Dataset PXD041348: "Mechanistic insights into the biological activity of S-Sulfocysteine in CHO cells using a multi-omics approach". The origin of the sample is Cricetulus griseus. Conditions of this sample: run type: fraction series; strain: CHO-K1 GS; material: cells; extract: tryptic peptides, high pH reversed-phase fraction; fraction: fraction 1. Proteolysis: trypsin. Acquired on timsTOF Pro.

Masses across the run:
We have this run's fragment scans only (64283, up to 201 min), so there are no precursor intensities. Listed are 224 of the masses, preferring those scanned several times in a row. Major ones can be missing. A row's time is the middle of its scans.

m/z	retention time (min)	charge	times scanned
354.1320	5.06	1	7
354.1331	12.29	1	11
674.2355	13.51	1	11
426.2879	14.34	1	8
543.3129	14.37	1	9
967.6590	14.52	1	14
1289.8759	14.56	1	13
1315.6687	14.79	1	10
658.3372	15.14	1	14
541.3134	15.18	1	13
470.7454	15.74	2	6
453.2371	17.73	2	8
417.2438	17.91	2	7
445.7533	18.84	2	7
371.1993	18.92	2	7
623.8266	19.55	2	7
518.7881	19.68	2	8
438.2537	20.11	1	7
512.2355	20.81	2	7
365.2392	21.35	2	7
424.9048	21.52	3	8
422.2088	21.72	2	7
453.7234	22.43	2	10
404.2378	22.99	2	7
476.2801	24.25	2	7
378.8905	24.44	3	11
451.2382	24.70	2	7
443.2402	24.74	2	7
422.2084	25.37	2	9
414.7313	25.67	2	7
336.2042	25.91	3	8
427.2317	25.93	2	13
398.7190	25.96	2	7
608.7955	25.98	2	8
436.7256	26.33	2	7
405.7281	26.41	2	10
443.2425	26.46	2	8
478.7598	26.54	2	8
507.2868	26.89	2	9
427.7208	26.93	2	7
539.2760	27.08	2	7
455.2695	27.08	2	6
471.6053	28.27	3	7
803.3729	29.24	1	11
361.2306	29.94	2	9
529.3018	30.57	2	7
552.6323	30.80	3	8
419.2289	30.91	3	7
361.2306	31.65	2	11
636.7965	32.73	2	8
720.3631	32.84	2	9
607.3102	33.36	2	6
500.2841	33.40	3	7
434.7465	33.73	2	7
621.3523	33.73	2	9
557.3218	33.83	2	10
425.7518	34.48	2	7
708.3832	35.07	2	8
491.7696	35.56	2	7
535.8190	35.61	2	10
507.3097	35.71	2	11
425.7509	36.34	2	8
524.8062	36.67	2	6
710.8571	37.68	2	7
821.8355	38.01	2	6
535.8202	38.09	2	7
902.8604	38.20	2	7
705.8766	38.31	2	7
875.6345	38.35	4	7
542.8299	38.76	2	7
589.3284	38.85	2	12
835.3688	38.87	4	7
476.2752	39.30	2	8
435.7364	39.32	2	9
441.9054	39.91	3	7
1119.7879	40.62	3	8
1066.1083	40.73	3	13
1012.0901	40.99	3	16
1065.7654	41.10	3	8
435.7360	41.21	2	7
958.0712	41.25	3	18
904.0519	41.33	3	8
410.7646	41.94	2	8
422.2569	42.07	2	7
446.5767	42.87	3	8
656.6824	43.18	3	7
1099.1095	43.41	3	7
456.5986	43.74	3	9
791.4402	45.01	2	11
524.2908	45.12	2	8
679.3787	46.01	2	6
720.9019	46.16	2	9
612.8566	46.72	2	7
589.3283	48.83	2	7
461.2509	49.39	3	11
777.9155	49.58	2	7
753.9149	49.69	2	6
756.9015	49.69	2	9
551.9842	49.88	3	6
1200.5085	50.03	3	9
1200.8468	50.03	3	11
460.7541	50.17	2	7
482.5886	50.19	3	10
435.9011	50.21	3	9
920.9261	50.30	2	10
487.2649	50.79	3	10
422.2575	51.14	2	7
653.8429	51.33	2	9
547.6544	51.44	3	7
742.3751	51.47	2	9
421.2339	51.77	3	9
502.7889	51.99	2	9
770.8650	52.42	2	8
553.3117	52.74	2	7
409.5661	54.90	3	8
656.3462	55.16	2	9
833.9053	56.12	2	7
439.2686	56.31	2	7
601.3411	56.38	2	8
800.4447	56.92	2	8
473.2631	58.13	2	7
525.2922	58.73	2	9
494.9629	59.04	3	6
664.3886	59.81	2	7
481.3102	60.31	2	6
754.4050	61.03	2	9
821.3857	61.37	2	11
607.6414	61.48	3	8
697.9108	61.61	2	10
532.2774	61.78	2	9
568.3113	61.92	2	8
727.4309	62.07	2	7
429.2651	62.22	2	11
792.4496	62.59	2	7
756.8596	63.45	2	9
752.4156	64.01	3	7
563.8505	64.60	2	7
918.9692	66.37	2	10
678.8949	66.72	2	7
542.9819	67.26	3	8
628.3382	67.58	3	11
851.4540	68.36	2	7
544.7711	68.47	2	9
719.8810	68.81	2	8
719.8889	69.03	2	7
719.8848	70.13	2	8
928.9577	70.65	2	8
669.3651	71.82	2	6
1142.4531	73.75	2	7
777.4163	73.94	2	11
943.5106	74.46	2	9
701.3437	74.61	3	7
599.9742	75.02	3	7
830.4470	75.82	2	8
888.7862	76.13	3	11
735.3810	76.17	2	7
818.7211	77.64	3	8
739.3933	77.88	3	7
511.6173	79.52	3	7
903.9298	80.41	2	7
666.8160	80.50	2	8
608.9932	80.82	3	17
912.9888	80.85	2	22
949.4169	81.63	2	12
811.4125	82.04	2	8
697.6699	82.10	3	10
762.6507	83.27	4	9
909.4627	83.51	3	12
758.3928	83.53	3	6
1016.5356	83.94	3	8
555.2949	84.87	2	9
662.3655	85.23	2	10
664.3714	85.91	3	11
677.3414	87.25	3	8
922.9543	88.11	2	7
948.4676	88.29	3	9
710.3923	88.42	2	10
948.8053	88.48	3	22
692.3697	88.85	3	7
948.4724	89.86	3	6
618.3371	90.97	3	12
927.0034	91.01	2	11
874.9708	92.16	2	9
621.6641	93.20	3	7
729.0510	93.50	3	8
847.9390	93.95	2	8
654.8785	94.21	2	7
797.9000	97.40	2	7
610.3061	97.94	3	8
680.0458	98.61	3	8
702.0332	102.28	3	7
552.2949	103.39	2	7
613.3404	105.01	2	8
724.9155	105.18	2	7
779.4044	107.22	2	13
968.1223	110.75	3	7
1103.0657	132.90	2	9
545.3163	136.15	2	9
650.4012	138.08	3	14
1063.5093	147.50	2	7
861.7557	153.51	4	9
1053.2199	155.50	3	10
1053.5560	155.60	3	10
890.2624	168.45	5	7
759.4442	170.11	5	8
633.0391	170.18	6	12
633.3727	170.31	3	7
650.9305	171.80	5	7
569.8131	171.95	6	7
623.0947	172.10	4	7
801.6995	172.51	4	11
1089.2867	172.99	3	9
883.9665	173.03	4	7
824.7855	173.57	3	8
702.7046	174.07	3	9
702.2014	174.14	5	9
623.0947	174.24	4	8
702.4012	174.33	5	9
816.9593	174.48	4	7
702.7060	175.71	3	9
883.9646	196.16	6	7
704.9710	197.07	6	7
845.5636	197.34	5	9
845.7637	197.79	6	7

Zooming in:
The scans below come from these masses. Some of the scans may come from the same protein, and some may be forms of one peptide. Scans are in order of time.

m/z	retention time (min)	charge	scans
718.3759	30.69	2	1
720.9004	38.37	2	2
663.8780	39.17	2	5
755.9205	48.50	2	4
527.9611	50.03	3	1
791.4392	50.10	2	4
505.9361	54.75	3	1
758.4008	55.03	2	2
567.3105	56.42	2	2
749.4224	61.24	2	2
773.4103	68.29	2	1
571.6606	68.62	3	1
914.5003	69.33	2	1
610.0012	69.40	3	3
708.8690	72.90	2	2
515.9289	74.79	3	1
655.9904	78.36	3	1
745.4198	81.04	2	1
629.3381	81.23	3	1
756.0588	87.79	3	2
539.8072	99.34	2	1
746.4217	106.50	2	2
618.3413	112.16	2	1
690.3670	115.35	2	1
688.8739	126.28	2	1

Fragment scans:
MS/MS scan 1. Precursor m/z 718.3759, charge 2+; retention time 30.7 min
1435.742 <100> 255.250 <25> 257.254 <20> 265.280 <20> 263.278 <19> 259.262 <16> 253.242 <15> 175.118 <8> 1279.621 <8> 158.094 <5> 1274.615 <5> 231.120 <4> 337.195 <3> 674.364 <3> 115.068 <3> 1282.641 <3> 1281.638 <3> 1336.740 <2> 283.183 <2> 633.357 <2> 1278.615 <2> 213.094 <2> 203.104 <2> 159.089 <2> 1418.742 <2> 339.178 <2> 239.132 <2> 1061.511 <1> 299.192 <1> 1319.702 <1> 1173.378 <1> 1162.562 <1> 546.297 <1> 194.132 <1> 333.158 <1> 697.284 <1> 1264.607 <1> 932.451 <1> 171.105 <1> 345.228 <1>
Peak annotations: 175.12 = y1; 345.23 = y3; 546.30 = y6; 674.36 = y7; 932.45 = y9; 633.36 = b3; 1162.56 = b9; 158.09 = y1-NH3
Candidates:
  (tmtpro)-AQEEQGGSAVR	probable
From: Negative elongation factor complex member C/D, Th1l (A0A8C2MF80)

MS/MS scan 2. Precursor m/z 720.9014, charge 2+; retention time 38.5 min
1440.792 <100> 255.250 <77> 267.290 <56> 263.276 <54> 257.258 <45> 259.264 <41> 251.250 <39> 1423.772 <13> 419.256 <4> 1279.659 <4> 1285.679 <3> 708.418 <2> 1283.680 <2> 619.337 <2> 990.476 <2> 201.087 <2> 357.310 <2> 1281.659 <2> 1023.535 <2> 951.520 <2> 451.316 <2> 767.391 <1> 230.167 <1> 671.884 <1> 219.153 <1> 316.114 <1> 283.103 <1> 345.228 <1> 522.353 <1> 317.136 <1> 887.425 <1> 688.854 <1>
Peak annotations: 451.32 = y1; 522.35 = y2; 708.42 = y4; 951.52 = y6; 419.26 = b1; 619.34 = b3; 990.48 = b7; 1440.79 = p
Candidates:
  (tmtpro)-NAENGEAK(tmtpro)	probable
From: High-mobility group nucleosome binding domain 5 (Hmgn5, G3I1P6)

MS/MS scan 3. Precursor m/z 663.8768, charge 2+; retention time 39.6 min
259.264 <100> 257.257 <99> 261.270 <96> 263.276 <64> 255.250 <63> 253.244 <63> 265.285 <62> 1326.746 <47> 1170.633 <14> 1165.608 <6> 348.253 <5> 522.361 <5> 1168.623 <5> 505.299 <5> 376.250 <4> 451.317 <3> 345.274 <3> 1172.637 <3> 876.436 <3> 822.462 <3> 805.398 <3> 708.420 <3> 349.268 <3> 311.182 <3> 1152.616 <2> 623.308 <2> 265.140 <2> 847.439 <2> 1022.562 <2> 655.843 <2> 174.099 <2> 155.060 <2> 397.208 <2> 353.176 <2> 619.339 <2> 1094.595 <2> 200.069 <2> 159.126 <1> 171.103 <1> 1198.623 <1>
Relative to scan 2, the neutral mass is about 114.05 Da lighter. The peaks in common include that scan's y1, y2 and y4. Shifted by that mass: scan 2's b3 to 505.30 (b2 here), b7 to 876.44 (b6 here).
Peak annotations: 451.32 = y1; 522.36 = y2; 708.42 = y4; 822.46 = y5; 376.25 = b1; 505.30 = b2; 619.34 = b3; 805.40 = b5; 876.44 = b6; 348.25 = a1; 1326.75 = p
Candidates:
  (tmtpro)-AENGEAK(tmtpro)	favoured
From: High-mobility group nucleosome binding domain 5 (Hmgn5, G3I1P6), if the peptide is right

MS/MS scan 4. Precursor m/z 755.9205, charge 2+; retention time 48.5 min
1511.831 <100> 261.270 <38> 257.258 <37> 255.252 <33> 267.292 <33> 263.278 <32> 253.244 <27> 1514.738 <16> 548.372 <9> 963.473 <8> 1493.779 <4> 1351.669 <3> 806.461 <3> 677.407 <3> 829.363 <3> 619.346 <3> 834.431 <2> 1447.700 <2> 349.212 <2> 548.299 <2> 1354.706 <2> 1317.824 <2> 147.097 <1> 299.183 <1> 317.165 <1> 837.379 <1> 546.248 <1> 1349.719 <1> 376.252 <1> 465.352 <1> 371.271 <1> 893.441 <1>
Peak annotations: 548.37 = y2; 677.41 = y3; 376.25 = b1; 548.30 = b3; 619.35 = b4; 834.43 = b6; 963.47 = b7
Candidates:
  (tmtpro)-AGDASQEPK(tmtpro)	favoured
From: High-mobility group nucleosome binding domain 5 (Hmgn5, G3I1P6), if the peptide is right

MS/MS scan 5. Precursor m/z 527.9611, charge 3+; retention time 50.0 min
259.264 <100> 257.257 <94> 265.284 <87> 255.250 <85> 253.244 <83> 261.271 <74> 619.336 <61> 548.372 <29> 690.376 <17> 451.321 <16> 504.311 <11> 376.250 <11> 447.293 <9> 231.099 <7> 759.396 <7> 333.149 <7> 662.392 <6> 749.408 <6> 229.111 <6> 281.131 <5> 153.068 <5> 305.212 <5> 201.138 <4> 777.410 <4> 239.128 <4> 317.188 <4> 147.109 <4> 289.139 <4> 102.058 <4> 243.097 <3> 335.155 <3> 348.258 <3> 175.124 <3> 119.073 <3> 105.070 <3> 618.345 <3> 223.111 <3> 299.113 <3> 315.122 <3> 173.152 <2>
Peak annotations: 451.32 = y1; 548.37 = y2; 376.25 = b1; 447.29 = b2; 504.31 = b3; 619.34 = b4; 690.38 = b5; 777.41 = b6; 759.40 = b6-H2O; 348.26 = a1; 749.41 = a6
Candidates:
  (tmtpro)-AAGDASQEPK(tmtpro)	secure
From: High-mobility group nucleosome binding domain 5 (Hmgn5, G3I1P6)

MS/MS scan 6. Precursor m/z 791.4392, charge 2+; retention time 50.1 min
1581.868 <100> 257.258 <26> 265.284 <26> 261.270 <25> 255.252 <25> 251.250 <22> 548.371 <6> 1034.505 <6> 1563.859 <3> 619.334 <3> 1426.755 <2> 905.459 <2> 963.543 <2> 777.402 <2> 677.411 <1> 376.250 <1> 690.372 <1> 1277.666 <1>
The same neutral mass as scan 5, in a different charge state and at about the same time. Shared peaks include that scan's b1, b4, b5, b6 and y2.
Peak annotations: 548.37 = y2; 677.41 = y3; 963.54 = y6; 376.25 = b1; 619.33 = b4; 690.37 = b5; 777.40 = b6; 905.46 = b7; 1034.51 = b8; 1581.87 = p
Candidates:
  (tmtpro)-AAGDASQEPK(tmtpro)	probable
From: High-mobility group nucleosome binding domain 5 (Hmgn5, G3I1P6)

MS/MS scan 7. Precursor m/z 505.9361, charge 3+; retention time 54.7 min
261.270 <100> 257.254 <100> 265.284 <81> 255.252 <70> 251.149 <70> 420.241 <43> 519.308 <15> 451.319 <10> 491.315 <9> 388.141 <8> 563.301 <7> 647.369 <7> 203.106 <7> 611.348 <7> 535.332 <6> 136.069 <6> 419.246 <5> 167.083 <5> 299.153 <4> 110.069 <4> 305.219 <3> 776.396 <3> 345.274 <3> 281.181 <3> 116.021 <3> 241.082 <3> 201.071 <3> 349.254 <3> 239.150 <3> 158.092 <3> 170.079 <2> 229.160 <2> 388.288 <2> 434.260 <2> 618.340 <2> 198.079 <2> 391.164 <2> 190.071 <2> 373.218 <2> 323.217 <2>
Peak annotations: 451.32 = y1; 611.35 = y2; 420.24 = b1; 519.31 = b2; 647.37 = b3; 491.32 = a2
Candidates:
  (tmtpro)-DVQEEC(cam)K(tmtpro)	secure
From: Oxaloacetate tautomerase FAHD1, mitochondrial (A0A8C2M3S0)

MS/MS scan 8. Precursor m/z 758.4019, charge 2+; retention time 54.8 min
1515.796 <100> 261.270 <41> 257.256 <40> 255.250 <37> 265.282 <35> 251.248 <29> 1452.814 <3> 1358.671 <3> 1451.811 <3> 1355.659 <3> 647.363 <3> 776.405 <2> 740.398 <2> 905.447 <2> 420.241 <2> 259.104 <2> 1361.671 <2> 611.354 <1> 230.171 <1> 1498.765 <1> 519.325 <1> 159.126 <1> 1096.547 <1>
The same neutral mass as scan 7, in a different charge state and at about the same time. The peaks in common include scan 7's b1, b3 and y2.
Peak annotations: 611.35 = y2; 740.40 = y3; 1096.55 = y6; 420.24 = b1; 647.36 = b3; 776.41 = b4; 905.45 = b5; 1515.80 = p
Candidates:
  (tmtpro)-DVQEEC(cam)K(tmtpro)	probable
From: Oxaloacetate tautomerase FAHD1, mitochondrial (A0A8C2M3S0)

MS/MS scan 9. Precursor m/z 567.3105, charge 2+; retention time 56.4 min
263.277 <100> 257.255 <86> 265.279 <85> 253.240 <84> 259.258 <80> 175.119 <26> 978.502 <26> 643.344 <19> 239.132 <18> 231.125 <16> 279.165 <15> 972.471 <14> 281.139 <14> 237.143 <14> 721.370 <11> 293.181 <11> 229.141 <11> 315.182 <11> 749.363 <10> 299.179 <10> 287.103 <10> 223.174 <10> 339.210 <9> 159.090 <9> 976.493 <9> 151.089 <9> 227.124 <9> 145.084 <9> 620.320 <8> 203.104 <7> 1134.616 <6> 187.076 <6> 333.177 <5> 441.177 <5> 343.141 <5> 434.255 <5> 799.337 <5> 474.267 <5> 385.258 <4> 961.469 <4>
Peak annotations: 175.12 = y1; 385.26 = y3; 643.34 = y5; 620.32 = b3; 749.36 = b4; 721.37 = a4
Candidates:
  (tmtpro)-ADEEIPR	uncertain
From: Filamin, beta (Flnb, G3HFM4), if the peptide is right

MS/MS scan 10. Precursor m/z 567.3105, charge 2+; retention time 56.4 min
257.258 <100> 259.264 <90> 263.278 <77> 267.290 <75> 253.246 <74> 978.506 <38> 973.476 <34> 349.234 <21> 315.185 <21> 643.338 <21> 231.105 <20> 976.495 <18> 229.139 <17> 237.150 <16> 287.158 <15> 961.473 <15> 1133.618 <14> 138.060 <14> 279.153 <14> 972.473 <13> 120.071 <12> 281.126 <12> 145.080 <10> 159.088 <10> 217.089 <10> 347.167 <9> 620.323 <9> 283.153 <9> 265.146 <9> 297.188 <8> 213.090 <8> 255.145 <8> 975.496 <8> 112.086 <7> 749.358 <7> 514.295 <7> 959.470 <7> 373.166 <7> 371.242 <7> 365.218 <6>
Peak annotations: 514.30 = y4; 643.34 = y5; 620.32 = b3; 749.36 = b4; 255.15 = y2-NH3; 1133.62 = p; 112.09 = imm(R-NH3)
Candidates:
  (tmtpro)-ADEEIPR	uncertain
From: Filamin, beta (Flnb, G3HFM4), if the peptide is right

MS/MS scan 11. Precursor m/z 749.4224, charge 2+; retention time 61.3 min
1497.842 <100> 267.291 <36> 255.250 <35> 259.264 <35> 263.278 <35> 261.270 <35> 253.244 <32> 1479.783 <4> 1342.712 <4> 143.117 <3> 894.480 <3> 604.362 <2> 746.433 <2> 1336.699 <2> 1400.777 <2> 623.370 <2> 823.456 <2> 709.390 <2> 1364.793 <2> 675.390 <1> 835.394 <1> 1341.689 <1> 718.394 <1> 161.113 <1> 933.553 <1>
Peak annotations: 623.37 = y3; 823.46 = y5; 894.48 = y6; 604.36 = b3; 675.39 = b4; 746.43 = b5; 1364.79 = b8; 1497.84 = p
Candidates:
  (tmtpro)-EAVAAEGK(tmtpro)D	probable
From: High-mobility group nucleosome binding domain 5 (Hmgn5, G3I1P6)

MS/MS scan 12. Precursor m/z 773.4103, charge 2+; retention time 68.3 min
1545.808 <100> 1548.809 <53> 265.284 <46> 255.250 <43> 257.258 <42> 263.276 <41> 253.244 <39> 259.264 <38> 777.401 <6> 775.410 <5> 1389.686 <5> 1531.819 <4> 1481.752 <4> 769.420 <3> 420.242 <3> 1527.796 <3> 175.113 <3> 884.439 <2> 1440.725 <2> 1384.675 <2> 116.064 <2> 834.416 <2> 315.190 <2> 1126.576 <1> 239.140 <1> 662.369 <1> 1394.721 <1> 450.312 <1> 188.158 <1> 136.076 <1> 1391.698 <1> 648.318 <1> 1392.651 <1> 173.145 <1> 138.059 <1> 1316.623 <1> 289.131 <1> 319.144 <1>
Peak annotations: 769.42 = y4; 1126.58 = y7; 420.24 = b1; 662.37 = b3; 777.40 = b4; 834.42 = b5; 1545.81 = p
Candidates:
  (tmtpro)-DLEDGTC(cam)K(tmtpro)	uncertain
From: Filamin, beta (Flnb, G3HFM4), if the peptide is right

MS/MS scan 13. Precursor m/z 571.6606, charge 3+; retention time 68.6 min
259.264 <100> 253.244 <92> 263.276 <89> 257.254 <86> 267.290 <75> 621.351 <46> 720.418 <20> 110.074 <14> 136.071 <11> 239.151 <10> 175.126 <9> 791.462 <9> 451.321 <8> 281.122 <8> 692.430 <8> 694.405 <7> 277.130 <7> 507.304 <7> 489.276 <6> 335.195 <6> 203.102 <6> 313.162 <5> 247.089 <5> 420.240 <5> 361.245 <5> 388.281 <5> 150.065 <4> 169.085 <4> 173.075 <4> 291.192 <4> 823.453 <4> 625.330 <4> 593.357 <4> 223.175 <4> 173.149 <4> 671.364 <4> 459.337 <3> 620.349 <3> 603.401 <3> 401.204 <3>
Peak annotations: 451.32 = y1; 694.41 = y3; 823.45 = y4; 507.30 = b2; 621.35 = b3; 720.42 = b4; 791.46 = b5; 593.36 = a3; 692.43 = a4
Candidates:
  (tmtpro)-TTNVAVEENK(tmtpro)	probable
From: High-mobility group nucleosome binding domain 5 (Hmgn5, G3I1P6)

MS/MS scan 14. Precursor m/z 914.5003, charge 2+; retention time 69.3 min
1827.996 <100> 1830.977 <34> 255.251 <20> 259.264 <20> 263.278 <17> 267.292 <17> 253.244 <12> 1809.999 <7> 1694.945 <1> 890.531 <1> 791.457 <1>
Peak annotations: 791.46 = b5; 890.53 = b6; 1694.95 = b10; 1828.00 = p
Candidates:
  (tmtpro)-TTNVAVEENK(tmtpro)D	probable
From: High-mobility group nucleosome binding domain 5 (Hmgn5, G3I1P6)

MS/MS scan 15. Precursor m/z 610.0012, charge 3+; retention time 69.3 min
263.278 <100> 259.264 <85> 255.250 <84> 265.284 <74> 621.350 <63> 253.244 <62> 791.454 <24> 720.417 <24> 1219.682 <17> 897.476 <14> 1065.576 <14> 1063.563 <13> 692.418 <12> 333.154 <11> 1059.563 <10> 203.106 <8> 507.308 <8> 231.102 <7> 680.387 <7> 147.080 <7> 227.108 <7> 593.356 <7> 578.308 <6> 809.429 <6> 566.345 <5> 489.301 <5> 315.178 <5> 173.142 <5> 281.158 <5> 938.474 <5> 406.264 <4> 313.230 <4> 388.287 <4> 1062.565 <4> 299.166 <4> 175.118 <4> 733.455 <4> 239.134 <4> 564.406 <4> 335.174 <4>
Against scan 13, this peptide measures about 115.02 Da heavier. Shared peaks include that scan's b2, b3, b4 and b5. Shifted by that mass: that scan's y1 to 566.35 (y2 here), y3 to 809.43 (y4 here), y4 to 938.47 (y5 here).
Peak annotations: 566.35 = y2; 680.39 = y3; 809.43 = y4; 938.47 = y5; 406.26 = b1; 507.31 = b2; 621.35 = b3; 720.42 = b4; 791.45 = b5; 489.30 = b2-H2O; 593.36 = a3
Candidates:
  (tmtpro)-TTNVAVEENK(tmtpro)D	secure
From: High-mobility group nucleosome binding domain 5 (Hmgn5, G3I1P6)

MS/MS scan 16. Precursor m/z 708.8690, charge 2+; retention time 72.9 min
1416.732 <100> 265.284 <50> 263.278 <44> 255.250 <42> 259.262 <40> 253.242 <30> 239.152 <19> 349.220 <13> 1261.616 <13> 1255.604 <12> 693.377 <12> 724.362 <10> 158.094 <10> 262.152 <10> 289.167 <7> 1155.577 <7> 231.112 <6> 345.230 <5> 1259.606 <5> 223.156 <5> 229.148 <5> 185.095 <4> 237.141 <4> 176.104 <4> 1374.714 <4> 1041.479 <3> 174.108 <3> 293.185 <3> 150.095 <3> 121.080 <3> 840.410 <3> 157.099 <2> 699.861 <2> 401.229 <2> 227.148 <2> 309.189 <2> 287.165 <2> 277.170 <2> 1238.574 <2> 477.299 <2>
Peak annotations: 262.15 = y2; 724.36 = y6; 1041.48 = y9; 477.30 = b2; 693.38 = b4; 1155.58 = b8; 158.09 = y1-NH3; 699.86 = p-H2O²⁺; 1416.73 = p
Candidates:
  (tmtpro)-ATTDFTVDSR	uncertain
From: Filamin, beta (Flnb, G3HFM4), if the peptide is right

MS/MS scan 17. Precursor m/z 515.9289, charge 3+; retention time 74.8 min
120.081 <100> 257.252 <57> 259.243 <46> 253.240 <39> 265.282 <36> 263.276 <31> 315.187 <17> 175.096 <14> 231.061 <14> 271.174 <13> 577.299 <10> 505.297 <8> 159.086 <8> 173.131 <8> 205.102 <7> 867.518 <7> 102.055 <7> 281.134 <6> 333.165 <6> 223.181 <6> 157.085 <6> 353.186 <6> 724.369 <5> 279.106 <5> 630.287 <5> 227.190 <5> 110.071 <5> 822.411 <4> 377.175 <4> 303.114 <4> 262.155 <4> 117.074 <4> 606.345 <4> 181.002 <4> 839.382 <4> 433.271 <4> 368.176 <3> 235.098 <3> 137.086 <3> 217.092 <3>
Peak annotations: 262.16 = y2; 377.18 = y3; 577.30 = y5; 724.37 = y6; 839.38 = y7; 505.30 = b2; 606.35 = b3; 822.41 = b5; 102.06 = imm(E); 120.08 = imm(F)
Candidates:
  (tmtpro)-EATTDFTVDSR	secure
From: Filamin, beta (Flnb, G3HFM4)

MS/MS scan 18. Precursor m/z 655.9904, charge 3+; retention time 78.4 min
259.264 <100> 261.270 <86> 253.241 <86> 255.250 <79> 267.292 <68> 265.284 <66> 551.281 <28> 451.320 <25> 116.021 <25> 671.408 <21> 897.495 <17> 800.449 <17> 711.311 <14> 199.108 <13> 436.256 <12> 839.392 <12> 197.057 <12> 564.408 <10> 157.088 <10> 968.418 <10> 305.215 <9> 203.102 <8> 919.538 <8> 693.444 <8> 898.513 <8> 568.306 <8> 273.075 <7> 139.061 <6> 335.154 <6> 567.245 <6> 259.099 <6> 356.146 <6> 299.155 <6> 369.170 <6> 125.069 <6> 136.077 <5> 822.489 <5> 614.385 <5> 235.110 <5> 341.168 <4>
Peak annotations: 451.32 = y1; 614.39 = y2; 671.41 = y3; 800.45 = y4; 897.50 = y5; 436.26 = b1; 551.28 = b2; 711.31 = b3; 968.42 = b5; 136.08 = imm(Y); 305.22 = whole tag
Candidates:
  (tmtpro)-MDC(cam)QETPEGYK(tmtpro)	secure
From: Filamin, beta (Flnb, G3HFM4)

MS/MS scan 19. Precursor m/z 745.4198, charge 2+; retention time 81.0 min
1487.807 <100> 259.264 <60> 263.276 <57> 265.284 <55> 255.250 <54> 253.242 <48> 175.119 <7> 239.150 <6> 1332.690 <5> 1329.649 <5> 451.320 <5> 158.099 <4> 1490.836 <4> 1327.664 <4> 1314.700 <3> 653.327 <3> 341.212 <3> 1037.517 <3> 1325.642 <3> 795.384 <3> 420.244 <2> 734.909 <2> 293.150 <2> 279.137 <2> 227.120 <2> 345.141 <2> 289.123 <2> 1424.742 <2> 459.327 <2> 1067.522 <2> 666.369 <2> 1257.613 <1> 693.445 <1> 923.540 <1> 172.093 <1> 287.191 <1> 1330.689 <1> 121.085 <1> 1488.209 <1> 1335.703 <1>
Peak annotations: none made
Candidates: no reliable match

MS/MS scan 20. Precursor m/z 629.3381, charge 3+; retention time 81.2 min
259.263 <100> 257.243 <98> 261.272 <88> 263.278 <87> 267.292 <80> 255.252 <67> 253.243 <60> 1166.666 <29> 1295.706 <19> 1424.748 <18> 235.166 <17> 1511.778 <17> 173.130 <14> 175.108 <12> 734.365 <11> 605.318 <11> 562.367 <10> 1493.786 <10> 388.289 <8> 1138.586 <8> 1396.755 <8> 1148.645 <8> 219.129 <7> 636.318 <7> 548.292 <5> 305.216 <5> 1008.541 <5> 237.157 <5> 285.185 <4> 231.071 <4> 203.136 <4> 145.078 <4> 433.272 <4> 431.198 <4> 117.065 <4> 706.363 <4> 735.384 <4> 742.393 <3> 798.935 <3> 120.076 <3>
Peak annotations: 175.11 = y2; 433.27 = b1; 548.29 = b2; 605.32 = b3; 734.37 = b4; 1166.67 = b5; 1295.71 = b6; 1424.75 = b7; 1511.78 = b8; 1148.65 = b5-H2O; 1493.79 = b8-H2O; 706.36 = a4; 1396.76 = a7; 305.22 = whole tag
Candidates:
  (tmtpro)-QDGEK(tmtpro)EESLSGV	secure
From: High-mobility group nucleosome binding domain 5 (Hmgn5, G3I1P6)

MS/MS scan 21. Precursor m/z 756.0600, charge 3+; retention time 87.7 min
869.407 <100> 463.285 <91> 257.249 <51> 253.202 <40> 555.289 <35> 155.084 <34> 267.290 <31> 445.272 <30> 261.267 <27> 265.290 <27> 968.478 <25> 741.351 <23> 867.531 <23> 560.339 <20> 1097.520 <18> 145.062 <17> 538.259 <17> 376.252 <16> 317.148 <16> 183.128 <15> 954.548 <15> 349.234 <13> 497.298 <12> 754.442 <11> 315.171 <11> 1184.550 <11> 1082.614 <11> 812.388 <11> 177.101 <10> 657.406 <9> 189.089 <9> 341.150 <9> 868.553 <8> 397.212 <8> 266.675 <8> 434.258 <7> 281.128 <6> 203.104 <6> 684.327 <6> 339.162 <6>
Peak annotations: 555.29 = y5; 684.33 = y6; 741.35 = y7; 812.39 = y8; 869.41 = y9; 968.48 = y10; 1097.52 = y11; 1184.55 = y12; 376.25 = b1; 463.29 = b2; 560.34 = b3; 754.44 = b5; 867.53 = b6; 954.55 = b7; 1082.61 = b9; 538.26 = y5-NH3; 445.27 = b2-H2O; 145.06 = internal SG
Candidates:
  (tmtpro)-ASPPPLSGASEVGAGEPGPER	secure
From: Dpy-19 like C-mannosyltransferase 1 (Dpy19l1, A0A8C2LKB4)

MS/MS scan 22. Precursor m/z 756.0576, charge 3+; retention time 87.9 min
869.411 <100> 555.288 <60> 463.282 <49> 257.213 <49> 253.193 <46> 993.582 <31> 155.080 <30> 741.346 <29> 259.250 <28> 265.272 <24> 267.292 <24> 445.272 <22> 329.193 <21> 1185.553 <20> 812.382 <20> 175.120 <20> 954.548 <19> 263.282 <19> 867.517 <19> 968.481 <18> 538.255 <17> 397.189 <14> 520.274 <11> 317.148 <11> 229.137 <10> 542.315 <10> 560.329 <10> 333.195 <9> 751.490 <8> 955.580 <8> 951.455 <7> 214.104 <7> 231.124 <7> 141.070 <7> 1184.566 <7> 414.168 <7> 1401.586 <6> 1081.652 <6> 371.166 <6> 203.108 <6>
Same precursor as scan 21 and at about the same time. The peaks in common include that scan's b6, b7, y5, y7, y8, y9, y10 and y12.
Peak annotations: 175.12 = y1; 555.29 = y5; 741.35 = y7; 812.38 = y8; 869.41 = y9; 968.48 = y10; 1184.57 = y12; 463.28 = b2; 560.33 = b3; 867.52 = b6; 954.55 = b7; 538.26 = y5-NH3; 951.46 = y10-NH3; 445.27 = b2-H2O; 542.32 = b3-H2O; 993.58 = b8-H2O; 155.08 = internal PG
Candidates:
  (tmtpro)-ASPPPLSGASEVGAGEPGPER	secure
From: Dpy-19 like C-mannosyltransferase 1 (Dpy19l1, A0A8C2LKB4)

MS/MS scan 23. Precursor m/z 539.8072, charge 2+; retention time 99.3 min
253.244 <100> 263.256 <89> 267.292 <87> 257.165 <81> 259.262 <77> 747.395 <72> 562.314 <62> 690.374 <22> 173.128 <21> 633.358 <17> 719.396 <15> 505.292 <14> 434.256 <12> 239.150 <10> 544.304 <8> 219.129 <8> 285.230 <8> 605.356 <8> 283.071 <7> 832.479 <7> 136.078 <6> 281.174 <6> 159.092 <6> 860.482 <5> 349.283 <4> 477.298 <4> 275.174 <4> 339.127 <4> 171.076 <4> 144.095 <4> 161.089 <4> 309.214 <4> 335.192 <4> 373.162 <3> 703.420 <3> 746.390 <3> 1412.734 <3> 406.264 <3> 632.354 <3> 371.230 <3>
Peak annotations: 434.26 = b1; 505.29 = b2; 562.31 = b3; 633.36 = b4; 690.37 = b5; 747.40 = b6; 860.48 = b7; 371.23 = y4-H2O; 544.30 = b3-H2O; 406.26 = a1; 477.30 = a2; 605.36 = a4; 719.40 = a6; 832.48 = a7
Candidates:
  (tmtpro)-EAGAGGLSI	secure
From: Filamin, beta (Flnb, G3HFM4)

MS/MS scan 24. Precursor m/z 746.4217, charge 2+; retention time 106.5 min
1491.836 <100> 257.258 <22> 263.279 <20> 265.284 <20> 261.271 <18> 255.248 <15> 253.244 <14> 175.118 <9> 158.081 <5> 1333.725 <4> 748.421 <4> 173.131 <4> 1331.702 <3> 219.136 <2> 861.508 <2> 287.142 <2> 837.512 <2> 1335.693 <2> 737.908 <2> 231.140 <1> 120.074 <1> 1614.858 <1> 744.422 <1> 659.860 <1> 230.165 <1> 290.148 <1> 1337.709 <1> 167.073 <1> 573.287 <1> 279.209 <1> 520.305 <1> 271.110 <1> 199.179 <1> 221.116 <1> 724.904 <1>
Peak annotations: 175.12 = y1; 290.15 = y2; 744.42 = y6; 520.31 = b2; 748.42 = b4; 861.51 = b5; 737.91 = p-NH3²⁺; 1491.84 = p
Candidates:
  (tmtpro)-NTVELLVEDR	probable
From: Filamin, beta (Flnb, G3HFM4)

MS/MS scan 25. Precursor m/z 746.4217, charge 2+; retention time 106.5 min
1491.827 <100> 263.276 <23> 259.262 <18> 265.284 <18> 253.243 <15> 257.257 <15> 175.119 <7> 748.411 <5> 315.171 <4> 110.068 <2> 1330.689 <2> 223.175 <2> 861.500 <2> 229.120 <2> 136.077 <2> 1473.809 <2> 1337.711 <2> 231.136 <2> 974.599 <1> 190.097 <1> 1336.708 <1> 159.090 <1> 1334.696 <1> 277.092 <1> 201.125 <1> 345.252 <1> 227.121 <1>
The same precursor as scan 24 and at about the same time. The peaks in common include that scan's b4, b5 and y1.
Peak annotations: 175.12 = y1; 748.41 = b4; 861.50 = b5; 974.60 = b6; 1491.83 = p
Candidates:
  (tmtpro)-NTVELLVEDR	probable
From: Filamin, beta (Flnb, G3HFM4)

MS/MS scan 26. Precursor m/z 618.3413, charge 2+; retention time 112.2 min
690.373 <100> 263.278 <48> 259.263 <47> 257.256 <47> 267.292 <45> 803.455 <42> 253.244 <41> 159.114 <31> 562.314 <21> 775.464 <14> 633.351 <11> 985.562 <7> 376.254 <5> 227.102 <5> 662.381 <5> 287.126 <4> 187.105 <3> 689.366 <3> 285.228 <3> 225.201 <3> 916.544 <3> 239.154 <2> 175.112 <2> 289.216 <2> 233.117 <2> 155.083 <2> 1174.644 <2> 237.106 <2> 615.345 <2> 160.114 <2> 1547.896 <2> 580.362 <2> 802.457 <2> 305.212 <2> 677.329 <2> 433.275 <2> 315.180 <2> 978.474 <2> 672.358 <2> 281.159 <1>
Peak annotations: 233.12 = y2; 376.25 = b1; 433.28 = b2; 562.31 = b3; 633.35 = b4; 690.37 = b5; 803.46 = b6; 916.54 = b7; 615.35 = b4-H2O; 672.36 = b5-H2O; 985.56 = b8-H2O; 662.38 = a5; 775.46 = a6; 305.21 = whole tag
Candidates:
  (tmtpro)-AGEAGLLSVD	secure
From: Filamin, beta (Flnb, G3HFM4)

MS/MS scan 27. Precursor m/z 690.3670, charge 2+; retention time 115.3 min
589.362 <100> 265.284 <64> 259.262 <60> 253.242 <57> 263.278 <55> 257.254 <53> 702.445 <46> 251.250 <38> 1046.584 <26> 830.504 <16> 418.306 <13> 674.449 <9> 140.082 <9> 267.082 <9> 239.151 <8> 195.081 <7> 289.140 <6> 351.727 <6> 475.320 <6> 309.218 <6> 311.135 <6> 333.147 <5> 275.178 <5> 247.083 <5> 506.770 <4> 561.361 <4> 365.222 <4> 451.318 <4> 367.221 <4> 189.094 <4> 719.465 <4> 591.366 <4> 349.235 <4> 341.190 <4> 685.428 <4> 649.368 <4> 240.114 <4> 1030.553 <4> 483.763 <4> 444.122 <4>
Peak annotations: 475.32 = b2; 589.36 = b3; 702.45 = b4; 830.50 = b5; 1046.58 = b7; 561.36 = a3; 674.45 = a4
Candidates:
  (tmtpro)-IGNLQTDLSD	secure
From: Filamin, beta (Flnb, G3HFM4)

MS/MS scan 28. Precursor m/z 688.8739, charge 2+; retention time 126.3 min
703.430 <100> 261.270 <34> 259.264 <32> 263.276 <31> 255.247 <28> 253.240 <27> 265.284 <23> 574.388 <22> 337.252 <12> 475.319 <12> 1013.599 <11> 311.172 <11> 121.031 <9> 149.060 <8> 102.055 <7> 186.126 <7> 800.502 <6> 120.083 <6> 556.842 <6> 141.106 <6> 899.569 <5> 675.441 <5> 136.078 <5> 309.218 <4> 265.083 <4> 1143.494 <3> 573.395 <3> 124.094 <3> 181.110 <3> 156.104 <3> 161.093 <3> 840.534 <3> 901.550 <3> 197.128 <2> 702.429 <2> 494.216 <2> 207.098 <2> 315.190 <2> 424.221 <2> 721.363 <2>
Peak annotations: 265.08 = y2; 475.32 = b2; 574.39 = b3; 703.43 = b4; 1013.60 = b7; 311.17 = internal PVN; 102.06 = imm(E)
Candidates:
  (tmtpro)-GLVEPVNVMD	secure
From: Filamin, beta (Flnb, G3HFM4)

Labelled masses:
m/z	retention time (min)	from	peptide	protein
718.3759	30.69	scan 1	(tmtpro)-AQEEQGGSAVR	Negative elongation factor complex member C/D, Th1l (A0A8C2MF80)
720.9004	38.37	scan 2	(tmtpro)-NAENGEAK(tmtpro)	Hmgn5
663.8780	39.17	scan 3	(tmtpro)-AENGEAK(tmtpro) (uncertain)	Hmgn5, if the peptide is right
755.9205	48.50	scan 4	(tmtpro)-AGDASQEPK(tmtpro) (uncertain)	Hmgn5, if the peptide is right
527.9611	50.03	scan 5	(tmtpro)-AAGDASQEPK(tmtpro)	Hmgn5
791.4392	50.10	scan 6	(tmtpro)-AAGDASQEPK(tmtpro)	Hmgn5
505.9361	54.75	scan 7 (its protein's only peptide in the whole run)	(tmtpro)-DVQEEC(cam)K(tmtpro)	Oxaloacetate tautomerase FAHD1, mitochondrial (A0A8C2M3S0) (rests on one peptide)
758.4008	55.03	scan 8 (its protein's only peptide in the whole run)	(tmtpro)-DVQEEC(cam)K(tmtpro)	Oxaloacetate tautomerase FAHD1, mitochondrial (A0A8C2M3S0) (rests on one peptide)
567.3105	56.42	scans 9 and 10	(tmtpro)-ADEEIPR (uncertain)	Flnb, if the peptide is right
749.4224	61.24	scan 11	(tmtpro)-EAVAAEGK(tmtpro)D	Hmgn5
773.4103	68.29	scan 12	(tmtpro)-DLEDGTC(cam)K(tmtpro) (uncertain)	Flnb, if the peptide is right
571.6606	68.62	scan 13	(tmtpro)-TTNVAVEENK(tmtpro)	Hmgn5
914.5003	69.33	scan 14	(tmtpro)-TTNVAVEENK(tmtpro)D	Hmgn5
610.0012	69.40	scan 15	(tmtpro)-TTNVAVEENK(tmtpro)D	Hmgn5
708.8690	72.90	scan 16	(tmtpro)-ATTDFTVDSR (only a guess)	Flnb, if the peptide is right
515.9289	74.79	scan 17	(tmtpro)-EATTDFTVDSR	Flnb
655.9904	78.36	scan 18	(tmtpro)-MDC(cam)QETPEGYK(tmtpro)	Flnb
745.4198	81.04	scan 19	unknown	-
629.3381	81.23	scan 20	(tmtpro)-QDGEK(tmtpro)EESLSGV	Hmgn5
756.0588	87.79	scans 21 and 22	(tmtpro)-ASPPPLSGASEVGAGEPGPER	Dpy19l1
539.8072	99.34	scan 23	(tmtpro)-EAGAGGLSI	Flnb
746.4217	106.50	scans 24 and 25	(tmtpro)-NTVELLVEDR	Flnb
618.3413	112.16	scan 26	(tmtpro)-AGEAGLLSVD	Flnb
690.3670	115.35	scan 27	(tmtpro)-IGNLQTDLSD	Flnb
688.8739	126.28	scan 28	(tmtpro)-GLVEPVNVMD	Flnb

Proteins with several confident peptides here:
- Scans 2, 5, 6, 11, 13, 14, 15 and 20: 6 peptides of High-mobility group nucleosome binding domain 5 (Hmgn5, G3I1P6). These scans cover residues 6-15, 45-55, 77-84, 113-121 and 286-297 of its 297 residues. Scans 3 and 4 may belong here too.
- Scans 17, 18, 23, 24, 25, 26, 27 and 28: 7 peptides of Filamin, beta (Flnb, G3HFM4). These scans cover residues 37-46, 400-409, 1148-1157, 1246-1256, 1464-1473, 2220-2228 and 2429-2439 of its 2602 residues. Scans 9, 10, 12 and 16 may belong here too.